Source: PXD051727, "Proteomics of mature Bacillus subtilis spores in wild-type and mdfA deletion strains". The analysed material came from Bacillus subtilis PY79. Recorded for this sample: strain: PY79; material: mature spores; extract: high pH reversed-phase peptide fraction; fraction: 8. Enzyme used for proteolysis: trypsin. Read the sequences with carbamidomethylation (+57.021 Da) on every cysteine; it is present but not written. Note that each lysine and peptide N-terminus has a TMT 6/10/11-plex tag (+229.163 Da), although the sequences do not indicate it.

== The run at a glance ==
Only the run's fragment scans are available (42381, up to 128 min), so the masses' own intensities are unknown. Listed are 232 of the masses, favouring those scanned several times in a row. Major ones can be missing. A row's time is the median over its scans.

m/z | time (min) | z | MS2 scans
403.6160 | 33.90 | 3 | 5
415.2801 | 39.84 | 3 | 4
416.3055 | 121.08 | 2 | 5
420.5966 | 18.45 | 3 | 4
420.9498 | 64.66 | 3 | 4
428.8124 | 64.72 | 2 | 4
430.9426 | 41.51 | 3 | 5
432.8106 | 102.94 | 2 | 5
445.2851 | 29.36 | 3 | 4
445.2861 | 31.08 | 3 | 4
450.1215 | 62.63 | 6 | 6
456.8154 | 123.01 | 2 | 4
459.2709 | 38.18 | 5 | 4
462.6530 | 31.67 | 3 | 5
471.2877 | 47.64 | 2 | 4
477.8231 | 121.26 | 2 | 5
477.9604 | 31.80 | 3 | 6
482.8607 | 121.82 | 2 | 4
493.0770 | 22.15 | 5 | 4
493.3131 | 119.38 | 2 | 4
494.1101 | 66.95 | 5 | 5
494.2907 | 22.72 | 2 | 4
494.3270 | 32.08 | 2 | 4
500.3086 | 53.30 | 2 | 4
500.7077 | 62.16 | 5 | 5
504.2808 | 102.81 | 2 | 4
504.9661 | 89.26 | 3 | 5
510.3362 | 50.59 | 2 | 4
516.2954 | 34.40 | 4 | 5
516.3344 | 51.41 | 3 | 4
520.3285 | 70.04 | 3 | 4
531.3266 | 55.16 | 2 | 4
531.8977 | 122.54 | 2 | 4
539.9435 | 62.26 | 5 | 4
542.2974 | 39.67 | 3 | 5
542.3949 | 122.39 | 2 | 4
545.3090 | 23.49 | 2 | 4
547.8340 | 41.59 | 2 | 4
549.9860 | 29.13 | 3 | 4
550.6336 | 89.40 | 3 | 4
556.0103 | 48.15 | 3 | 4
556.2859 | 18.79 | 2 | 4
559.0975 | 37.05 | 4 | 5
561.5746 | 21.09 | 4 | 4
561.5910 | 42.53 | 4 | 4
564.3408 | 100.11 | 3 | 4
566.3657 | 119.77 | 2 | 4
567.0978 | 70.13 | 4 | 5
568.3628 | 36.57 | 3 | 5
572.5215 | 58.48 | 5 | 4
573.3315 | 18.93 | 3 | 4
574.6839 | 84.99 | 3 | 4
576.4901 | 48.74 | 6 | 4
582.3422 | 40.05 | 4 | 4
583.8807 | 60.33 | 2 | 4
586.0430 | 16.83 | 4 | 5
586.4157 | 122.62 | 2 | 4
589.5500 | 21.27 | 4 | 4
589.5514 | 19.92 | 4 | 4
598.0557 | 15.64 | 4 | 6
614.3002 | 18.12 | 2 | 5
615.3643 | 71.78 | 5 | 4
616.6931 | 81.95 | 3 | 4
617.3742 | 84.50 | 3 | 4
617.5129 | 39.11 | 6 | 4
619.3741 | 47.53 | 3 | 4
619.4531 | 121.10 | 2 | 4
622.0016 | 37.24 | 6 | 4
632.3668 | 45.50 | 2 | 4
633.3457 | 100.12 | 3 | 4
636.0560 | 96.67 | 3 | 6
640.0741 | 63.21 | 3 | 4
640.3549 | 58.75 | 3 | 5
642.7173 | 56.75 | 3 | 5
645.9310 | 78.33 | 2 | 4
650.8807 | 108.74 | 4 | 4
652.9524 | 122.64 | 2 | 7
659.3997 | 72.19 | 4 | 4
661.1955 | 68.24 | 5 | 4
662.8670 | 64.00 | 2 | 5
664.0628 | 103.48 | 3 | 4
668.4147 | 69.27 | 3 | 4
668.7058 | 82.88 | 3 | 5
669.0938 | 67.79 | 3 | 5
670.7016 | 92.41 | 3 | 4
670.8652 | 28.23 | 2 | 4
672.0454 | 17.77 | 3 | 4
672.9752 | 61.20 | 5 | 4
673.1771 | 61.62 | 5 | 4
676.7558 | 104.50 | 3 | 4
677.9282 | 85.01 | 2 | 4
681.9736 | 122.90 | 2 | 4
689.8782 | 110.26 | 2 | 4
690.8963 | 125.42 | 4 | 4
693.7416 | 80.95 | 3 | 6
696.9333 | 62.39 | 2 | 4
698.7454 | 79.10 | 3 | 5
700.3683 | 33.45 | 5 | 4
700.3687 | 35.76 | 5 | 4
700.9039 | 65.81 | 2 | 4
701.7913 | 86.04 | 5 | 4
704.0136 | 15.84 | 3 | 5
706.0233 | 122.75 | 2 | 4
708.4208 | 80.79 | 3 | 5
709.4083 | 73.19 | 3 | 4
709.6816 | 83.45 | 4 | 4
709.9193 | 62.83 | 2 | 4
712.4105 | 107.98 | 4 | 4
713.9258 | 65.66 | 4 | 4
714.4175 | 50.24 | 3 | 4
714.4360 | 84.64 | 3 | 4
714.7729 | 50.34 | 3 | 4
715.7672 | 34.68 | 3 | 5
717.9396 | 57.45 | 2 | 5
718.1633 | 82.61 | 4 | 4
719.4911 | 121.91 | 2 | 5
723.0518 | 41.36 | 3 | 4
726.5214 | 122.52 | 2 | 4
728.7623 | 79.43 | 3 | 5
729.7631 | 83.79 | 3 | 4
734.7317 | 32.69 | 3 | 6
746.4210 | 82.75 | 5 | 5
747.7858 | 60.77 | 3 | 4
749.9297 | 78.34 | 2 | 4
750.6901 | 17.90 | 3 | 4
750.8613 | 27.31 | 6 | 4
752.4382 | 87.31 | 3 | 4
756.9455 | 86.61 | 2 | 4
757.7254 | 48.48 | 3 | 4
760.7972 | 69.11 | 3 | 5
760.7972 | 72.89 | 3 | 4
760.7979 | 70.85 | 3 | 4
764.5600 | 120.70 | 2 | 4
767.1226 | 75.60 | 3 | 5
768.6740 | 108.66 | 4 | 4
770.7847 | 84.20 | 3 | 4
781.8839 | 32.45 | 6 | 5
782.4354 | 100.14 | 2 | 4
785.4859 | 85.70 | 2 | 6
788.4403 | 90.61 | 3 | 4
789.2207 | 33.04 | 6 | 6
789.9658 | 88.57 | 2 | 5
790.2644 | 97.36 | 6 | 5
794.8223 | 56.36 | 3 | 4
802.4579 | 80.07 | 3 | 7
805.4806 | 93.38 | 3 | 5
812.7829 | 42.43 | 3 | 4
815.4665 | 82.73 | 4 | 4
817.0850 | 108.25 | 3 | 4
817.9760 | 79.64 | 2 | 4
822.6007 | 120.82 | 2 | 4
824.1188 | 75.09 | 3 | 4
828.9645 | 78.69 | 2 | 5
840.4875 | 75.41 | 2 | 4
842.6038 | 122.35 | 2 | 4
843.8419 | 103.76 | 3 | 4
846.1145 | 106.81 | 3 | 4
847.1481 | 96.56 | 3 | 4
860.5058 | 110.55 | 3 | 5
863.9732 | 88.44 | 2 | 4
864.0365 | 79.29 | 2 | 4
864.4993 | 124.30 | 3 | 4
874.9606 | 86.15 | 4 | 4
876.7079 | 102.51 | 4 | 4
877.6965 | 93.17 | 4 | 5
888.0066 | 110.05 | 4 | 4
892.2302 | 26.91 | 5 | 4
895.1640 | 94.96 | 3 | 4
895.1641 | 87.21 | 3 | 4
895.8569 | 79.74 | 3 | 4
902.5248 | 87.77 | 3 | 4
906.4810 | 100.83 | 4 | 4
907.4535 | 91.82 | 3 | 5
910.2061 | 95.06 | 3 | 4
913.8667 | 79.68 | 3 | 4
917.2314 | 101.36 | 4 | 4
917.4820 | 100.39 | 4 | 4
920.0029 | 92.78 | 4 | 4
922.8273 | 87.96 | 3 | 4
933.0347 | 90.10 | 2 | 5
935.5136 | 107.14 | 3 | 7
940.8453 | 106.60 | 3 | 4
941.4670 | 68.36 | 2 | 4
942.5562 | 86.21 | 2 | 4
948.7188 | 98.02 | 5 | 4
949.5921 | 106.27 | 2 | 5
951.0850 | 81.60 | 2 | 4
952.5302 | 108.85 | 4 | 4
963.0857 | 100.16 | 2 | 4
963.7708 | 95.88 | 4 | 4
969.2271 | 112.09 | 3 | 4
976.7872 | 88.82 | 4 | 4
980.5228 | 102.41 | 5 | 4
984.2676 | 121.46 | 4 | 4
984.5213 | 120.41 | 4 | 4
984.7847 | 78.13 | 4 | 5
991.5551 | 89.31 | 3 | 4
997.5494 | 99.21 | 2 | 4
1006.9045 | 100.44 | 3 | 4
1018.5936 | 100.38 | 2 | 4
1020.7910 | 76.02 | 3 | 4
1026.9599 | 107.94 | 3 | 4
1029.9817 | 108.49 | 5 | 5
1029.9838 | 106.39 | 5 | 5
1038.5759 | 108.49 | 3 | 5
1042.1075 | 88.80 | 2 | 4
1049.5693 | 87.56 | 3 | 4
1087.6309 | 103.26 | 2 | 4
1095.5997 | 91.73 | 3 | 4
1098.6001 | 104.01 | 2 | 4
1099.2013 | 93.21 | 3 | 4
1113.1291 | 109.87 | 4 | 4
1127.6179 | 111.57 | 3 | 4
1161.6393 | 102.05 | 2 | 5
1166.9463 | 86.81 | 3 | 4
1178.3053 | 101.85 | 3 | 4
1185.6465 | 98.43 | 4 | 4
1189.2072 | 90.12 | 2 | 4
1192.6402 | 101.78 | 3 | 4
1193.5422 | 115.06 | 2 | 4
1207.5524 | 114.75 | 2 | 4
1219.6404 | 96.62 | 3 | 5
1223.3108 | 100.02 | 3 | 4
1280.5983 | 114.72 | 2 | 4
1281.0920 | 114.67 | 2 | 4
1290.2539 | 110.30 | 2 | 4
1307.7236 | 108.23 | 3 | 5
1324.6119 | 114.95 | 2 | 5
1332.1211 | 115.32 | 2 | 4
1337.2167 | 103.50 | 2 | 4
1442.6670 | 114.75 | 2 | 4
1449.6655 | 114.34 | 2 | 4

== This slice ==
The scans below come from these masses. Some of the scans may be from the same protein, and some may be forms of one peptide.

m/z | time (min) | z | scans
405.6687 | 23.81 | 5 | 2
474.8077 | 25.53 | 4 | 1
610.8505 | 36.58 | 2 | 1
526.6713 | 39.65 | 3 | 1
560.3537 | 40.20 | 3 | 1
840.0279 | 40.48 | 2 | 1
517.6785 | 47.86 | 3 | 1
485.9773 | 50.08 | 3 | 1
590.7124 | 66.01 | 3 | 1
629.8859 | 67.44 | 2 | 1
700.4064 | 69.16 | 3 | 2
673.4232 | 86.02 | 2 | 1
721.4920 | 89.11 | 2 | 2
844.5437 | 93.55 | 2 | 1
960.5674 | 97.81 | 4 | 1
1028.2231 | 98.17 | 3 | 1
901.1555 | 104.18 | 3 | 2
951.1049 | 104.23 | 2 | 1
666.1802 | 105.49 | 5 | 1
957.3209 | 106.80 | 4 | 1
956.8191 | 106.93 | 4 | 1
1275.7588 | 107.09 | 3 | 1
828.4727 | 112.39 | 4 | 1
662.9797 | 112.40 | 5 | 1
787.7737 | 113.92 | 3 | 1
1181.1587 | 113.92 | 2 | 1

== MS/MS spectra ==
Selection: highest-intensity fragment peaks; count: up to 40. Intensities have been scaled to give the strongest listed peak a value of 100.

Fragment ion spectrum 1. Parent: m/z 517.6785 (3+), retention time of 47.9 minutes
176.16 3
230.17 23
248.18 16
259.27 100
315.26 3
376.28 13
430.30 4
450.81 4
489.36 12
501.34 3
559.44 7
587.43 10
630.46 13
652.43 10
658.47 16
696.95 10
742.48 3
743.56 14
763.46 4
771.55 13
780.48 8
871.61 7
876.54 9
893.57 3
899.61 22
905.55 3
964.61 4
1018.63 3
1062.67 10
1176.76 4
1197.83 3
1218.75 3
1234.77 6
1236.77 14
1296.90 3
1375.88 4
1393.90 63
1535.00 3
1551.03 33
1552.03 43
Sequences that fit:
1. KAIQYLK, 99%
Annotation: 230.17 = intact tag, 376.28 = y1, 489.36 = y2, 559.44 = a1, 587.43 = b1, 652.43 = y3, 658.47 = b2, 743.56 = a3, 763.46 = y4-NH3, 771.55 = b3, 780.48 = y4, 871.61 = a4, 876.54 = y5-NH3, 893.57 = y5, 899.61 = b4, 964.61 = y6, 1062.67 = b5, 1551.03 = precursor, 1552.03 = precursor isotope

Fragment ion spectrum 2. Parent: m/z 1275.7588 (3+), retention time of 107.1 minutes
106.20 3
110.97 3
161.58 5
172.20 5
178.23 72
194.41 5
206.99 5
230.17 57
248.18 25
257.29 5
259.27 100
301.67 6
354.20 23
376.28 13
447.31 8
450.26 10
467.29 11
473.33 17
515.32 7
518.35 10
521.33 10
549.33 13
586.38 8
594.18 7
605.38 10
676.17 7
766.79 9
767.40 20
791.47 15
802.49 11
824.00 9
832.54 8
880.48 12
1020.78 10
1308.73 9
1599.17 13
Sequences that fit:
1. YGVMSIPTLLVLKDGEVVETSVGFKPK as its M+2 isotope, 60%
Annotation: 230.17 = intact tag, 376.28 = y1, 450.26 = b2, 473.33 = y2, 521.33 = a3, 549.33 = b3, 767.40 = b5, 880.48 = b6

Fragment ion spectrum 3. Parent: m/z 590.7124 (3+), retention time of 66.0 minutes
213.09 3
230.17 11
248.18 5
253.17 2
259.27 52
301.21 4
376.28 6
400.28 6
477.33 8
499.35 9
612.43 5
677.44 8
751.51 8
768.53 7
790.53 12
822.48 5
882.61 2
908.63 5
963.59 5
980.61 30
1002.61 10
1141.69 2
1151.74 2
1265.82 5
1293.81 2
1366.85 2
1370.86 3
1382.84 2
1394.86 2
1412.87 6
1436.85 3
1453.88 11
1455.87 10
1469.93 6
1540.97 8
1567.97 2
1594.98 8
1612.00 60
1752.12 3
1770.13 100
Sequences that fit:
1. AVVLRPDLSLTK, 99%
Annotation: 230.17 = intact tag, 301.21 = b1, 376.28 = y1, 400.28 = b2, 477.33 = y2, 499.35 = b3, 612.43 = b4, 677.44 = y4, 751.51 = b5-NH3, 768.53 = b5, 790.53 = y5, 963.59 = b7-NH3, 980.61 = b7, 1002.61 = y7, 1141.69 = y8-NH3, 1265.82 = a10, 1293.81 = b10, 1370.86 = y10, 1394.86 = b11, 1469.93 = y11, 1770.13 = precursor

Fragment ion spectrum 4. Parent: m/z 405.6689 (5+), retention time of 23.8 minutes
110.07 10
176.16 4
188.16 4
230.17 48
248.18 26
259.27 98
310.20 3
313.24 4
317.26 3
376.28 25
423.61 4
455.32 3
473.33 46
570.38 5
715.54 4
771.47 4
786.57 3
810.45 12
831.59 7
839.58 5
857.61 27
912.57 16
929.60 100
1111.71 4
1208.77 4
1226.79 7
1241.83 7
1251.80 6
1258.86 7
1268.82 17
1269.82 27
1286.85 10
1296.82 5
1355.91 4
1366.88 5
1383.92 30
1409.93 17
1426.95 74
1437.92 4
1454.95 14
Sequences that fit:
1. RKADKPAPPK, 99%
Annotation: 230.17 = intact tag, 376.28 = y1, 455.32 = y2-H2O, 473.33 = y2, 570.38 = y3, 715.54 = a2, 786.57 = a3, 912.57 = b4-NH3, 929.60 = b4, 1258.86 = a5, 1269.82 = b5-NH3, 1286.85 = b5, 1366.88 = b6-NH3, 1426.95 = a7, 1437.92 = b7-NH3, 1454.95 = b7

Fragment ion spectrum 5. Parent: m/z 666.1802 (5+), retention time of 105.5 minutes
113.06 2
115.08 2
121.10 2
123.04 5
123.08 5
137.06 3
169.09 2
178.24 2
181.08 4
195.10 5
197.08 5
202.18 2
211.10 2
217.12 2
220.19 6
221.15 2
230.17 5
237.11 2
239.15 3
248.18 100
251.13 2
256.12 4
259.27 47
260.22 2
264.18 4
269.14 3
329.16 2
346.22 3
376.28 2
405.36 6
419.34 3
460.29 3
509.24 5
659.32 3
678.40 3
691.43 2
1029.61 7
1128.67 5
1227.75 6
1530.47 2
Sequences that fit:
1. TKPEDVVQM(+15.99)LLSATPDLHSVFPAK, 90%
Annotation: 230.17 = intact tag, 264.18 = y3-NH3(2+), 346.22 = y4(2+), 376.28 = y1, 678.40 = b8(2+), 691.43 = y4, 1029.61 = b5, 1128.67 = b6, 1227.75 = b7

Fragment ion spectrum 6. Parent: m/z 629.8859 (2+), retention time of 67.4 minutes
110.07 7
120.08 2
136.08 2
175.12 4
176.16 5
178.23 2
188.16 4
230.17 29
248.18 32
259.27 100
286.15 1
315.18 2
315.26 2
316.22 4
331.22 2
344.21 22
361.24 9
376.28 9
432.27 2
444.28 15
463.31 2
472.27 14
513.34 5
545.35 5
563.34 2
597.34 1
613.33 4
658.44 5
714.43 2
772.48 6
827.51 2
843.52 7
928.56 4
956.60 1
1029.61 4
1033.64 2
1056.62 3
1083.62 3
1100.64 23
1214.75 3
Sequences that fit:
1. TTLLNALAGR, 90%
Annotation: 175.12 = y1, 230.17 = intact tag, 286.15 = y3-NH3, 331.22 = b1, 432.27 = b2, 545.35 = b3, 658.44 = b4, 714.43 = y7, 772.48 = b5, 827.51 = y8, 843.52 = b6, 928.56 = y9, 956.60 = b7

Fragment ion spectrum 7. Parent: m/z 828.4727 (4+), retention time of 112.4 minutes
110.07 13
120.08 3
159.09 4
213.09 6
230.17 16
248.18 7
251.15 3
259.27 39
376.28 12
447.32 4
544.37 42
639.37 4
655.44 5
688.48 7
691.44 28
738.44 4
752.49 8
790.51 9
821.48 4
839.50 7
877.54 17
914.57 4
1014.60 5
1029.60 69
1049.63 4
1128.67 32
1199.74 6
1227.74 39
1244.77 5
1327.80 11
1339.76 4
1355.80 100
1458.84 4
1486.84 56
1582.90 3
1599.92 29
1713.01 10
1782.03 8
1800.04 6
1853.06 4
Relative to scan 5, this peptide measures about 16.00 Da lighter. Recurring here: scan 5's b5, b6, b7, y1 and y4.
Sequences that fit:
1. TKPEDVVQMLLSATPDLHSVFPAK, 99%
Annotation: 110.07 = H immonium, 120.08 = F immonium, 213.09 = int PD, 230.17 = intact tag, 251.15 = int LH, 376.28 = y1, 447.32 = y2, 544.37 = y3, 688.48 = b2, 691.44 = y4, 790.51 = y5, 877.54 = y6, 914.57 = b4, 1014.60 = y7, 1029.60 = b5, 1128.67 = b6, 1199.74 = a7, 1227.74 = b7, 1327.80 = a8, 1339.76 = y10, 1355.80 = b8, 1458.84 = a9, 1486.84 = b9, 1582.90 = b10-NH3, 1599.92 = b10, 1713.01 = b11, 1782.03 = b12-H2O, 1800.04 = b12, 1853.06 = b13-H2O

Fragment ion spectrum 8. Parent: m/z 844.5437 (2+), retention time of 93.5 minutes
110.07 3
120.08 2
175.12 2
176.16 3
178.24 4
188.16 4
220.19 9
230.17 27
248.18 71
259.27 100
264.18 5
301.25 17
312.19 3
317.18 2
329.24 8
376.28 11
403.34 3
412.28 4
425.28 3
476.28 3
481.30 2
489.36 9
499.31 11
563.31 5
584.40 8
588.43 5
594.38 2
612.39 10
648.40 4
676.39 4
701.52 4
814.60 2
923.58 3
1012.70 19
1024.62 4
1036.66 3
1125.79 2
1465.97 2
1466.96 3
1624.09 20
Sequences that fit:
1. VM(+15.99)SIPTLLVLK, 99%
Annotation: 230.17 = intact tag, 301.25 = a1, 312.19 = int IPT, 329.24 = b1, 376.28 = y1, 412.28 = b2-CH4SO, 425.28 = int IPTL, 476.28 = b2, 489.36 = y2, 499.31 = b3-CH4SO, 563.31 = b3, 588.43 = y3, 612.39 = b4-CH4SO, 648.40 = a4, 676.39 = b4, 701.52 = y4, 814.60 = y5, 923.58 = b7-CH4SO, 1012.70 = y7, 1036.66 = b8-CH4SO, 1125.79 = y8

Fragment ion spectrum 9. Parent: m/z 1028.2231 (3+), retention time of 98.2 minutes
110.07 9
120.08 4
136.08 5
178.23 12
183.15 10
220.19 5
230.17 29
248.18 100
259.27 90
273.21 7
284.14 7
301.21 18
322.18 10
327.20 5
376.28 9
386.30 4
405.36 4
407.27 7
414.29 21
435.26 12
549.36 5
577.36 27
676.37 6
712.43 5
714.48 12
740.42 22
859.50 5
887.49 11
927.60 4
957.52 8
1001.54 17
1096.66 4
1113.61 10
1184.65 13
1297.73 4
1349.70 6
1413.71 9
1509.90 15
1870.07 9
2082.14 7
Sequences that fit:
1. ALYYFNPDTATSPWIWGRPQIK, 99%
Annotation: 120.08 = F immonium, 136.08 = Y immonium, 230.17 = intact tag, 273.21 = a1, 301.21 = b1, 376.28 = y1, 386.30 = a2, 414.29 = b2, 549.36 = a3, 577.36 = b3, 712.43 = a4, 714.48 = y4, 740.42 = b4, 859.50 = a5, 887.49 = b5, 927.60 = y6, 1001.54 = b6, 1096.66 = y7-NH3, 1509.90 = y10, 1870.07 = y14, 2082.14 = y16

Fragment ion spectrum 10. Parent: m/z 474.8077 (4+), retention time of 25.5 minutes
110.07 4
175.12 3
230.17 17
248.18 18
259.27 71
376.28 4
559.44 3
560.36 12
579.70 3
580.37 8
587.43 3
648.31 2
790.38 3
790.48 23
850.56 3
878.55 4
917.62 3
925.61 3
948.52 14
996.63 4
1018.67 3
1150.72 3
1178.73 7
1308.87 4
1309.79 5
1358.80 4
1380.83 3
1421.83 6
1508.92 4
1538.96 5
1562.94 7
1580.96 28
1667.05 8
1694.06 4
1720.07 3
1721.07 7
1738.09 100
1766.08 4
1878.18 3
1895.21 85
Sequences that fit:
1. KYQTKPSK, 90%
Annotation: 230.17 = intact tag, 376.28 = y1, 559.44 = a1, 560.36 = y3, 587.43 = b1, 850.56 = a3, 878.55 = b3, 917.62 = y4, 1018.67 = y5, 1309.79 = y7

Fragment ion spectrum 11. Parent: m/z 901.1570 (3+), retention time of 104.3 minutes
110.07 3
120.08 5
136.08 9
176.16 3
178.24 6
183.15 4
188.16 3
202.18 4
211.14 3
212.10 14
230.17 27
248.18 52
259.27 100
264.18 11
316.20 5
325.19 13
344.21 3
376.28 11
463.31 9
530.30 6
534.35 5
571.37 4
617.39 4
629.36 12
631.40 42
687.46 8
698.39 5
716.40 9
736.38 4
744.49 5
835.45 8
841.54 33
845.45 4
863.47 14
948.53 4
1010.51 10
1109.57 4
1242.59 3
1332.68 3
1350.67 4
Sequences that fit:
1. NWVSFM(+15.99)YSYPNLIPLPASK, 99%
Annotation: 120.08 = F immonium, 136.08 = Y immonium, 230.17 = intact tag, 316.20 = y4(2+), 325.19 = int PNL, 344.21 = b1, 376.28 = y1, 463.31 = y2, 530.30 = b2, 534.35 = y3, 629.36 = b3, 631.40 = y4, 698.39 = b4-H2O, 716.40 = b4, 744.49 = y5, 841.54 = y6, 845.45 = b5-H2O, 863.47 = b5, 1010.51 = b6, 1109.57 = b7-CH4SO, 1242.59 = b8-H2O

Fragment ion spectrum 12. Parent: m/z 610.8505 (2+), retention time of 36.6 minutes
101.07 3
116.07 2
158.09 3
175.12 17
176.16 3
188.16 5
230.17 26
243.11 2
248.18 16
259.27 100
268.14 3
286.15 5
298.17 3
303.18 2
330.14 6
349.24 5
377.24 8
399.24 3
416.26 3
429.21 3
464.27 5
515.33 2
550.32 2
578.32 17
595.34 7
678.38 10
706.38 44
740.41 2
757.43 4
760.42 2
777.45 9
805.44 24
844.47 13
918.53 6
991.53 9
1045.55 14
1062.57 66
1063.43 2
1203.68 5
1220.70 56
Sequences that fit:
1. FSNQVIQR, 99%
Annotation: 101.07 = Q immonium, 158.09 = y1-NH3, 175.12 = y1, 230.17 = intact tag, 286.15 = y2-NH3, 303.18 = y2, 330.14 = int SNQ, 349.24 = a1, 377.24 = b1, 399.24 = y3-NH3, 416.26 = y3, 429.21 = int SNQV, 464.27 = b2, 515.33 = y4, 550.32 = a3, 578.32 = b3, 678.38 = a4, 706.38 = b4, 740.41 = y6-NH3, 757.43 = y6, 777.45 = a5, 805.44 = b5, 844.47 = y7, 918.53 = b6, 1220.70 = precursor

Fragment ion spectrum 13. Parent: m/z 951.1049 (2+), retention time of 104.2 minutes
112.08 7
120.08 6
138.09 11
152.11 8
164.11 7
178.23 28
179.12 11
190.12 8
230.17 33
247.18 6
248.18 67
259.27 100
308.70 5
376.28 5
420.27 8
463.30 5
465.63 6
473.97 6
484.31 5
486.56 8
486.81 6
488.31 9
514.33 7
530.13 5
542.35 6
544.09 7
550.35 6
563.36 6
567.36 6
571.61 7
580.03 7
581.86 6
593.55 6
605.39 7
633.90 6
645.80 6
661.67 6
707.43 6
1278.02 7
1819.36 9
Sequences that fit: not identified

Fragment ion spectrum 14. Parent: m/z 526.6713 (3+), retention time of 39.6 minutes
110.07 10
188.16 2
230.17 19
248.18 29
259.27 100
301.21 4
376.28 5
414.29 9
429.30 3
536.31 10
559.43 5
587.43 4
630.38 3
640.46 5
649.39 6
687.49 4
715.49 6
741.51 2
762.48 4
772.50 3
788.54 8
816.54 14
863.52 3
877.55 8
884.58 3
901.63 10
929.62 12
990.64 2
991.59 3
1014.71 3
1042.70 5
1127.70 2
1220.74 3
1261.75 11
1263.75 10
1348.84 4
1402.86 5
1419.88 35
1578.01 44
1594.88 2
Sequences that fit:
1. KQTLICK, 99%
Annotation: 230.17 = intact tag, 376.28 = y1, 536.31 = y2, 559.43 = a1, 587.43 = b1, 649.39 = y3, 687.49 = a2, 715.49 = b2, 762.48 = y4, 788.54 = a3, 816.54 = b3, 863.52 = y5, 901.63 = a4, 929.62 = b4, 991.59 = y6, 1014.71 = a5, 1042.70 = b5, 1578.01 = precursor

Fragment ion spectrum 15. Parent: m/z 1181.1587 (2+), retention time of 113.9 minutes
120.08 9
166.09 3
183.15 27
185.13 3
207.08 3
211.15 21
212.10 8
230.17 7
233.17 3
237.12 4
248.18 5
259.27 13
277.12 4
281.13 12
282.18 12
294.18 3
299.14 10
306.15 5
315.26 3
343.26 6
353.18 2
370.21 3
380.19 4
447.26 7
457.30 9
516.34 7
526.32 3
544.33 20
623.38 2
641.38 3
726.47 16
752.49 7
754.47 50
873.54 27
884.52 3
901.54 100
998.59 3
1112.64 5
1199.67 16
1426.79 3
Sequences that fit:
1. LNSPLFPNSVAGVIFEPLAF, 99%
Annotation: 120.08 = F immonium, 166.09 = y1, 183.15 = int PL-CO, 185.13 = int LA, 211.15 = int PL, 212.10 = int PN, 230.17 = intact tag, 237.12 = y2, 277.12 = int FE, 281.13 = int NSP-H2O, 282.18 = int PLA, 299.14 = int NSP, 315.26 = a1, 343.26 = b1, 447.26 = y4, 457.30 = b2, 516.34 = a3, 526.32 = b3-H2O, 544.33 = b3, 623.38 = b4-H2O, 641.38 = b4, 726.47 = a5, 754.47 = b5, 873.54 = a6, 884.52 = b6-NH3, 901.54 = b6, 998.59 = b7, 1112.64 = b8, 1199.67 = b9, 1426.79 = b12

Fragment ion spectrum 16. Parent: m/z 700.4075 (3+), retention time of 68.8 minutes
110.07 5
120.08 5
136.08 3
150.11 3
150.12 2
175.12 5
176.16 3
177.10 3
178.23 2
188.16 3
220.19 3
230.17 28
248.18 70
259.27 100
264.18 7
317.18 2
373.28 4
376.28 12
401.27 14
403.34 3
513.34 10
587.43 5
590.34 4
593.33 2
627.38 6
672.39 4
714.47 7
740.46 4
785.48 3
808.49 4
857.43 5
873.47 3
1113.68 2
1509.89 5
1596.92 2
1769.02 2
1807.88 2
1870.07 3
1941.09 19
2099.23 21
Relative to scan 9, this peptide measures about 983.45 Da lighter. Shared peaks include that scan's y1, y4 and y10.
Sequences that fit:
1. TATSPWIWGRPQIK, 90%
Annotation: 230.17 = intact tag, 376.28 = y1, 590.34 = b4, 714.47 = y4, 873.47 = b6, 1113.68 = y7, 1509.89 = y10, 1596.92 = y11, 1769.02 = y13, 2099.23 = precursor

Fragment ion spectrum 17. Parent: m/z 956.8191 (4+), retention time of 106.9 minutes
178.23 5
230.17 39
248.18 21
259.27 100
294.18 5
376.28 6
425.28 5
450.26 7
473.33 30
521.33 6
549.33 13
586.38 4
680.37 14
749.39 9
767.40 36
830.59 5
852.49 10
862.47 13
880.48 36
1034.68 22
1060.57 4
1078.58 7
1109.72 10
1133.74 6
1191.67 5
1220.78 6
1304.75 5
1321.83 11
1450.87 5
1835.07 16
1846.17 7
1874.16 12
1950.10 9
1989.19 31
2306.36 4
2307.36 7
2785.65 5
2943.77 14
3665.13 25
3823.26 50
Sequences that fit:
1. YGVMSIPTLLVLKDGEVVETSVGFKPK as its M+1 isotope, 99%
Annotation: 230.17 = intact tag, 376.28 = y1, 425.28 = int IPTL, 450.26 = b2, 473.33 = y2, 521.33 = a3, 549.33 = b3, 586.38 = int LKD, 680.37 = b4, 749.39 = b5-H2O, 767.40 = b5, 830.59 = y3, 852.49 = a6, 862.47 = b6-H2O, 880.48 = b6, 1034.68 = y5, 1060.57 = b8-H2O, 1078.58 = b8, 1133.74 = y6, 1191.67 = b9, 1220.78 = y7, 1304.75 = b10, 1321.83 = y8, 1450.87 = y9, 1835.07 = y13, 1846.17 = a13, 1874.16 = b13, 1950.10 = y14, 1989.19 = b14, 2307.36 = y15, 2943.77 = y21, 3823.26 = precursor

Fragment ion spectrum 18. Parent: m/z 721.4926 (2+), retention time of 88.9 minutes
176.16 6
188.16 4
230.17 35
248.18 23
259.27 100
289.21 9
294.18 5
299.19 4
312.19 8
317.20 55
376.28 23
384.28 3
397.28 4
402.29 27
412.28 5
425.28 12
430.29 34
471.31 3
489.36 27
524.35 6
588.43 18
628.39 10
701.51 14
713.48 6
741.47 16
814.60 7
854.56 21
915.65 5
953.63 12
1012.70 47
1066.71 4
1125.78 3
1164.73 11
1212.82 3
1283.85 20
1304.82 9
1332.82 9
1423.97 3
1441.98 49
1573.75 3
Relative to scan 8, the neutral mass is about 246.10 Da lighter. Recurring here: that scan's y1, y2, y3, y4, y5, y7 and y8. Moved by the same mass: scan 8's b3 to 317.20 (b1 here), b4 to 430.29 (b2 here).
Sequences that fit:
1. SIPTLLVLK, 99%
Annotation: 230.17 = intact tag, 289.21 = a1, 294.18 = int IPT-H2O, 312.19 = int IPT, 317.20 = b1, 376.28 = y1, 402.29 = a2, 412.28 = b2-H2O, 425.28 = int IPTL, 430.29 = b2, 489.36 = y2, 524.35 = int PTLLV, 588.43 = y3, 628.39 = b4, 701.51 = y4, 713.48 = a5, 741.47 = b5, 814.60 = y5, 854.56 = b6, 915.65 = y6, 953.63 = b7, 1012.70 = y7, 1066.71 = b8, 1125.78 = y8, 1441.98 = precursor

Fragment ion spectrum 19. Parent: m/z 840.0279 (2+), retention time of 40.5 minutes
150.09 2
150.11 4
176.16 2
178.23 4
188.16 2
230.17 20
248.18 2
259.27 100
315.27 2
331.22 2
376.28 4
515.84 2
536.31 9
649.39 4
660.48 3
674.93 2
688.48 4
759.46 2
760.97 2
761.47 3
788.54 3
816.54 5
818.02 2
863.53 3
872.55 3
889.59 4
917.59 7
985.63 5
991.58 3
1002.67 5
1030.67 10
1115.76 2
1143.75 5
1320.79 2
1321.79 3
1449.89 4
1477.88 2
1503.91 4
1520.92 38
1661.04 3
Relative to scan 14, the neutral mass is about 101.05 Da heavier. Recurring here: scan 14's y1, y2, y3, y5 and y6. Shifted by that mass: scan 14's b1 to 688.48 (b2 here), b2 to 816.54 (b3 here), b3 to 917.59 (b4 here), b4 to 1030.67 (b5 here), b5 to 1143.75 (b6 here).
Sequences that fit:
1. TKQTLICK, 99%
Annotation: 230.17 = intact tag, 331.22 = b1, 376.28 = y1, 515.84 = b5(2+), 536.31 = y2, 649.39 = y3, 660.48 = a2, 674.93 = y7(2+), 688.48 = b2, 788.54 = a3, 816.54 = b3, 863.53 = y5, 889.59 = a4, 917.59 = b4, 991.58 = y6, 1002.67 = a5, 1030.67 = b5, 1115.76 = a6, 1143.75 = b6

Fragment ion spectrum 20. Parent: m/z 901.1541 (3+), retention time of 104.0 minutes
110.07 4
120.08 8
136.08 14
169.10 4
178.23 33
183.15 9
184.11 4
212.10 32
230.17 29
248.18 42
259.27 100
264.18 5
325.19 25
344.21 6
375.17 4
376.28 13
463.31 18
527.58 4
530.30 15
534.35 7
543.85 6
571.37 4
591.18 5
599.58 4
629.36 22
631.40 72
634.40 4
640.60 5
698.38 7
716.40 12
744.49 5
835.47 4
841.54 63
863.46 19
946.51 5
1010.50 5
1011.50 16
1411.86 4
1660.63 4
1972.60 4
The same precursor as scan 11 and at about the same time. The peaks in common include scan 11's b5, b6, y1, y2, y3, y4, y5 and y6.
Sequences that fit:
1. NWVSFM(+15.99)YSYPNLIPLPASK, 99%
Annotation: 120.08 = F immonium, 136.08 = Y immonium, 169.10 = int PA, 184.11 = int PN-CO, 212.10 = int PN, 230.17 = intact tag, 325.19 = int PNL, 344.21 = b1, 375.17 = int YPN, 376.28 = y1, 463.31 = y2, 530.30 = b2, 534.35 = y3, 629.36 = b3, 631.40 = y4, 698.38 = b4-H2O, 716.40 = b4, 744.49 = y5, 835.47 = a5, 841.54 = y6, 863.46 = b5, 946.51 = b6-CH4SO, 1010.50 = b6

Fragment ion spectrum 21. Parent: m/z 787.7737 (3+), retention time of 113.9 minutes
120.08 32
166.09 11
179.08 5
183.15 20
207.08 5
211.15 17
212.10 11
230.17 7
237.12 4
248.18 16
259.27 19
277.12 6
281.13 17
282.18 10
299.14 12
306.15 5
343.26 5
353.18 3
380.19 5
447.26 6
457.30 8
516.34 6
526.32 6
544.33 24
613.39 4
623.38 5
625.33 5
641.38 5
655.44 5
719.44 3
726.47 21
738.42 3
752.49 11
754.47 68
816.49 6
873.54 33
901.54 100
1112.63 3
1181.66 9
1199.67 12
Same neutral mass as scan 15, in a different charge state and at about the same time. The peaks in common include that scan's b4, b5, b6, b8, b9, y1, y2 and y4.
Sequences that fit:
1. LNSPLFPNSVAGVIFEPLAF, 99%
Annotation: 120.08 = F immonium, 166.09 = y1, 183.15 = int PL-CO, 211.15 = int PL, 212.10 = int PN, 230.17 = intact tag, 237.12 = y2, 277.12 = int FE, 281.13 = int NSP-H2O, 282.18 = int PLA, 299.14 = int NSP, 343.26 = b1, 447.26 = y4, 457.30 = b2, 516.34 = a3, 526.32 = b3-H2O, 544.33 = b3, 613.39 = a4, 623.38 = b4-H2O, 641.38 = b4, 726.47 = a5, 754.47 = b5, 873.54 = a6, 901.54 = b6, 1112.63 = b8, 1181.66 = b9-H2O, 1199.67 = b9

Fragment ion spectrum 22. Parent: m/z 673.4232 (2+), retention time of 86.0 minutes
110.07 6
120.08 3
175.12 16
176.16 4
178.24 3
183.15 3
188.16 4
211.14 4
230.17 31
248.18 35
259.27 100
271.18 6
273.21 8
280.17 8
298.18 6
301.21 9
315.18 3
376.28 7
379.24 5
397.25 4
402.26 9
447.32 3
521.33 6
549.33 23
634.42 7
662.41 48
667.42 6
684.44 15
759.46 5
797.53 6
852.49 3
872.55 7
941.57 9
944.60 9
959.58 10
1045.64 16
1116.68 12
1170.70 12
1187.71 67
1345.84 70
Sequences that fit:
1. ATFLPLSVIR, 99%
Annotation: 120.08 = F immonium, 175.12 = y1, 230.17 = intact tag, 271.18 = y2-NH3, 273.21 = a1, 280.17 = int PLS-H2O, 298.18 = int PLS, 301.21 = b1, 397.25 = int PLSV, 402.26 = b2, 521.33 = a3, 549.33 = b3, 634.42 = a4, 662.41 = b4, 667.42 = y6-NH3, 684.44 = y6, 759.46 = b5, 797.53 = y7, 872.55 = b6, 941.57 = b7-H2O, 944.60 = y8, 959.58 = b7, 1045.64 = y9, 1345.84 = precursor

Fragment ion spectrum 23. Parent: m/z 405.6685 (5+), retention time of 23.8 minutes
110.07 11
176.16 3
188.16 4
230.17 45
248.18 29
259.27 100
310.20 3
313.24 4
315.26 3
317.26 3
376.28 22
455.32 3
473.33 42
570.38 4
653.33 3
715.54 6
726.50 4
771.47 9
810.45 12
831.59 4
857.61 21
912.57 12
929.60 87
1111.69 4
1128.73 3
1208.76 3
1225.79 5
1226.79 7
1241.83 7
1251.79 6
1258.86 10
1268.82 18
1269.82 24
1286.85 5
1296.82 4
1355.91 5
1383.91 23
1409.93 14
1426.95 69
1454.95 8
The same precursor as scan 4 and at about the same time. Recurring here: scan 4's b4, b5, b7, y1, y2 and y3.
Sequences that fit:
1. RKADKPAPPK, 99%
Annotation: 230.17 = intact tag, 376.28 = y1, 455.32 = y2-H2O, 473.33 = y2, 570.38 = y3, 715.54 = a2, 726.50 = b2-NH3, 912.57 = b4-NH3, 929.60 = b4, 1258.86 = a5, 1269.82 = b5-NH3, 1286.85 = b5, 1355.91 = a6, 1383.91 = b6, 1426.95 = a7, 1454.95 = b7

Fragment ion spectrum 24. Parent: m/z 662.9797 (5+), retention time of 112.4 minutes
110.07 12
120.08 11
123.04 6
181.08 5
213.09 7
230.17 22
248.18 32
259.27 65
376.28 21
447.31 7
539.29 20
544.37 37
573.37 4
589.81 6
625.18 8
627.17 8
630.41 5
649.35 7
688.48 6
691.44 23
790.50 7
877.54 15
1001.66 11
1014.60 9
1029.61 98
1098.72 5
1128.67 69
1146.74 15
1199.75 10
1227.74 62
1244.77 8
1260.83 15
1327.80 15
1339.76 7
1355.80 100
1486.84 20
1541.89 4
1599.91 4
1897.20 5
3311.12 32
The same neutral mass as scan 7, in a different charge state and at about the same time. Recurring here: scan 7's y1, y2, y3, y4, y5, y6, y7 and y10.
Sequences that fit:
1. TKPEDVVQMLLSATPDLHSVFPAK, 99%
Annotation: 110.07 = H immonium, 120.08 = F immonium, 213.09 = int PD, 230.17 = intact tag, 376.28 = y1, 447.31 = y2, 544.37 = y3, 688.48 = b2, 691.44 = y4, 790.50 = y5, 877.54 = y6, 1014.60 = y7, 1029.61 = b5, 1128.67 = b6, 1199.75 = a7, 1227.74 = b7, 1327.80 = a8, 1339.76 = y10, 1355.80 = b8, 1486.84 = b9

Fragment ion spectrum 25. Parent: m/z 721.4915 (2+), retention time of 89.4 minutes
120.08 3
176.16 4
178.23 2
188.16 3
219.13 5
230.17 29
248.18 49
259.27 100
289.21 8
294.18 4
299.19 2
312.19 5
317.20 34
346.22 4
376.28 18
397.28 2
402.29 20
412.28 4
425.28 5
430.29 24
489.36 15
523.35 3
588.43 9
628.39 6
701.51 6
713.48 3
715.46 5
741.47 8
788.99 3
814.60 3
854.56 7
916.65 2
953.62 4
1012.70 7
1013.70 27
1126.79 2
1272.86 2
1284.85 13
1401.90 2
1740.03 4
The same precursor as scan 18. Shared peaks include that scan's b6, b7, y1, y2, y3, y4, y5 and y7.
Sequences that fit:
1. SIPTLLVLK, 99%
Annotation: 230.17 = intact tag, 289.21 = a1, 294.18 = int IPT-H2O, 312.19 = int IPT, 317.20 = b1, 376.28 = y1, 402.29 = a2, 412.28 = b2-H2O, 425.28 = int IPTL, 430.29 = b2, 489.36 = y2, 588.43 = y3, 628.39 = b4, 701.51 = y4, 713.48 = a5, 741.47 = b5, 814.60 = y5, 854.56 = b6, 953.62 = b7, 1012.70 = y7

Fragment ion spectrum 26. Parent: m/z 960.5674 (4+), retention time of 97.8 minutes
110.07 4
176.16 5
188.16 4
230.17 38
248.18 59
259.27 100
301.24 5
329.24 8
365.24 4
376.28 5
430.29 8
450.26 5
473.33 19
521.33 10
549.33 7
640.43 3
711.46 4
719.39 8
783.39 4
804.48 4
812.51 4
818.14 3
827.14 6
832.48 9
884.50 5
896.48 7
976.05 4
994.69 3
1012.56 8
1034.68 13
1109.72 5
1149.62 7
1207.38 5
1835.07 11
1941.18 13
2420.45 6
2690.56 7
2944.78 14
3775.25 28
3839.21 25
Sequences that fit:
1. YGVM(+15.99)SIPTLLVLKDGEVVETSVGFKPK, 90%
Annotation: 230.17 = intact tag, 365.24 = a1, 376.28 = y1, 450.26 = b2, 473.33 = y2, 521.33 = a3, 549.33 = b3, 719.39 = b5-CH4SO, 783.39 = b5, 832.48 = b6-CH4SO, 896.48 = b6, 1034.68 = y5, 1835.07 = y13, 1941.18 = b14-CH4SO, 2420.45 = y16

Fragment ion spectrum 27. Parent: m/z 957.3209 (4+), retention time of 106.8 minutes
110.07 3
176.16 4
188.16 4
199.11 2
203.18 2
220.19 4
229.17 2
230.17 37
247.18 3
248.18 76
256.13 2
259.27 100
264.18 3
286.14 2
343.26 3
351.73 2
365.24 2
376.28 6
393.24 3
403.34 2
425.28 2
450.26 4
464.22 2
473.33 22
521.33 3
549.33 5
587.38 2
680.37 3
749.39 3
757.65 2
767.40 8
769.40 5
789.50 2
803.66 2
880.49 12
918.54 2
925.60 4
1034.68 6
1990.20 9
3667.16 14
Sequences that fit:
1. YGVMSIPTLLVLKDGEVVETSVGFKPK as its M+3 isotope, 90%
Annotation: 230.17 = intact tag, 286.14 = int GEV, 365.24 = a1, 376.28 = y1, 393.24 = b1, 425.28 = int IPTL, 450.26 = b2, 473.33 = y2, 521.33 = a3, 549.33 = b3, 680.37 = b4, 749.39 = b5-H2O, 767.40 = b5, 880.49 = b6, 1034.68 = y5

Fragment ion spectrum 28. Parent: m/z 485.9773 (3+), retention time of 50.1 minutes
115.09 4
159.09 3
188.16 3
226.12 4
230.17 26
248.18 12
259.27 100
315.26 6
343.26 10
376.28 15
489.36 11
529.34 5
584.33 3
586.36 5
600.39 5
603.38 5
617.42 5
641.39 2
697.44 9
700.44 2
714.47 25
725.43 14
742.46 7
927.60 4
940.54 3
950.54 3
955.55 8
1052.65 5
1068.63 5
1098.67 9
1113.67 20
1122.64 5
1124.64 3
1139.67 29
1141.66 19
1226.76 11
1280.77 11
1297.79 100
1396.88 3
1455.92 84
Against scan 16, this peptide measures about 643.29 Da lighter. The peaks in common include that scan's y1, y4 and y7.
Sequences that fit:
1. IWGRPQIK, 99%
Annotation: 159.09 = W immonium, 230.17 = intact tag, 315.26 = a1, 343.26 = b1, 376.28 = y1, 489.36 = y2, 529.34 = b2, 586.36 = b3, 600.39 = y3-NH3, 617.42 = y3, 714.47 = y4, 725.43 = b4-NH3, 742.46 = b4, 927.60 = y6, 950.54 = b6-NH3, 1113.67 = y7, 1455.92 = precursor

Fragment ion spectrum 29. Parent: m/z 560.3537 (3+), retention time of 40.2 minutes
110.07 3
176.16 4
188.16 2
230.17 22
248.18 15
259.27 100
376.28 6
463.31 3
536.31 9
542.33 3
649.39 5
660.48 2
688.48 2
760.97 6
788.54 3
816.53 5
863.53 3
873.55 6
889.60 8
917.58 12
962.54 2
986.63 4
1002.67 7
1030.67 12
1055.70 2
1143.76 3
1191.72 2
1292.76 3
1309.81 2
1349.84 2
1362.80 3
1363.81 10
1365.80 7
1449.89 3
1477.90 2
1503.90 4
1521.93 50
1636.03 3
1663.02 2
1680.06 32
Same neutral mass as scan 19, in a different charge state and at about the same time. Recurring here: that scan's b3, b4, b5, b6, y1, y2, y3 and y5.
Sequences that fit:
1. TKQTLICK, 99%
Annotation: 230.17 = intact tag, 376.28 = y1, 536.31 = y2, 649.39 = y3, 660.48 = a2, 688.48 = b2, 788.54 = a3, 816.53 = b3, 863.53 = y5, 917.58 = b4, 1002.67 = a5, 1030.67 = b5, 1143.76 = b6

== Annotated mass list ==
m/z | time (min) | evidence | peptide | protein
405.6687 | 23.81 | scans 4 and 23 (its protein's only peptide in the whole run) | RKADKPAPPK | cotO (rests on one peptide)
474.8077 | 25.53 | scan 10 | KYQTKPSK | sleB
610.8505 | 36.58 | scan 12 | FSNQVIQR | sleB
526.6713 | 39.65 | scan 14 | KQTLICK | sleB
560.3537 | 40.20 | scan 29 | TKQTLICK | sleB
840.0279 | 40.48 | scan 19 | TKQTLICK | sleB
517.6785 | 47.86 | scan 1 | KAIQYLK | smc
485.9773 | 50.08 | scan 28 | IWGRPQIK | sleB
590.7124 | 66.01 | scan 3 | AVVLRPDLSLTK | aroH
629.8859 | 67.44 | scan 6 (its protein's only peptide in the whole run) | TTLLNALAGR | yfmR (rests on one peptide)
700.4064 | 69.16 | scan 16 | TATSPWIWGRPQIK | sleB
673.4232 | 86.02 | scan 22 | ATFLPLSVIR | smc
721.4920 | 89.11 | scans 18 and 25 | SIPTLLVLK | trxA
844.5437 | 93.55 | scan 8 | VM(+15.99)SIPTLLVLK | trxA
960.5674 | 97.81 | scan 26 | YGVM(+15.99)SIPTLLVLKDGEVVETSVGFKPK | trxA
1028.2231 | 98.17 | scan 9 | ALYYFNPDTATSPWIWGRPQIK | sleB
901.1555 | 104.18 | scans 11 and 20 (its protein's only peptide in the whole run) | NWVSFM(+15.99)YSYPNLIPLPASK | ymaE (rests on one peptide)
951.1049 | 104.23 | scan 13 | no label | -
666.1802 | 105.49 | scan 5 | TKPEDVVQM(+15.99)LLSATPDLHSVFPAK | aroH
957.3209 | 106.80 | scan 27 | YGVMSIPTLLVLKDGEVVETSVGFKPK as its M+3 isotope | trxA
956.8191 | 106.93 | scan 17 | YGVMSIPTLLVLKDGEVVETSVGFKPK as its M+1 isotope | trxA
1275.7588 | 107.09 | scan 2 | YGVMSIPTLLVLKDGEVVETSVGFKPK as its M+2 isotope (uncertain) | trxA, if the peptide is right
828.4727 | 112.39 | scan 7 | TKPEDVVQMLLSATPDLHSVFPAK | aroH
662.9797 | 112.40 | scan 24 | TKPEDVVQMLLSATPDLHSVFPAK | aroH
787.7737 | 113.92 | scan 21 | LNSPLFPNSVAGVIFEPLAF | sleB
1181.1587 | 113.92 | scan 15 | LNSPLFPNSVAGVIFEPLAF | sleB

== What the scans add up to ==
- Scans 1 and 22: 2 peptides of Chromosome partition protein Smc (smc, P51834). These scans cover residues 559-565 and 572-581 of its 1186 residues.
- Scans 3, 5, 7 and 24: 2 peptides of chorismate mutase (aroH, A3F3H0). These scans cover residues 36-59 and 111-122 of its 126 residues.
- Scans 8, 17, 18, 25, 26 and 27: 3 peptides of Thioredoxin (trxA, P14949). These scans cover residues 67-93 of its 104 residues. Scan 2 may belong here too.
- Scans 9, 10, 12, 14, 15, 16, 19, 21, 28 and 29: 8 peptides of Spore cortex-lytic enzyme (sleB, P50739). These scans cover residues 30-37, 93-100, 127-134, 223-242 and 275-296 of its 305 residues.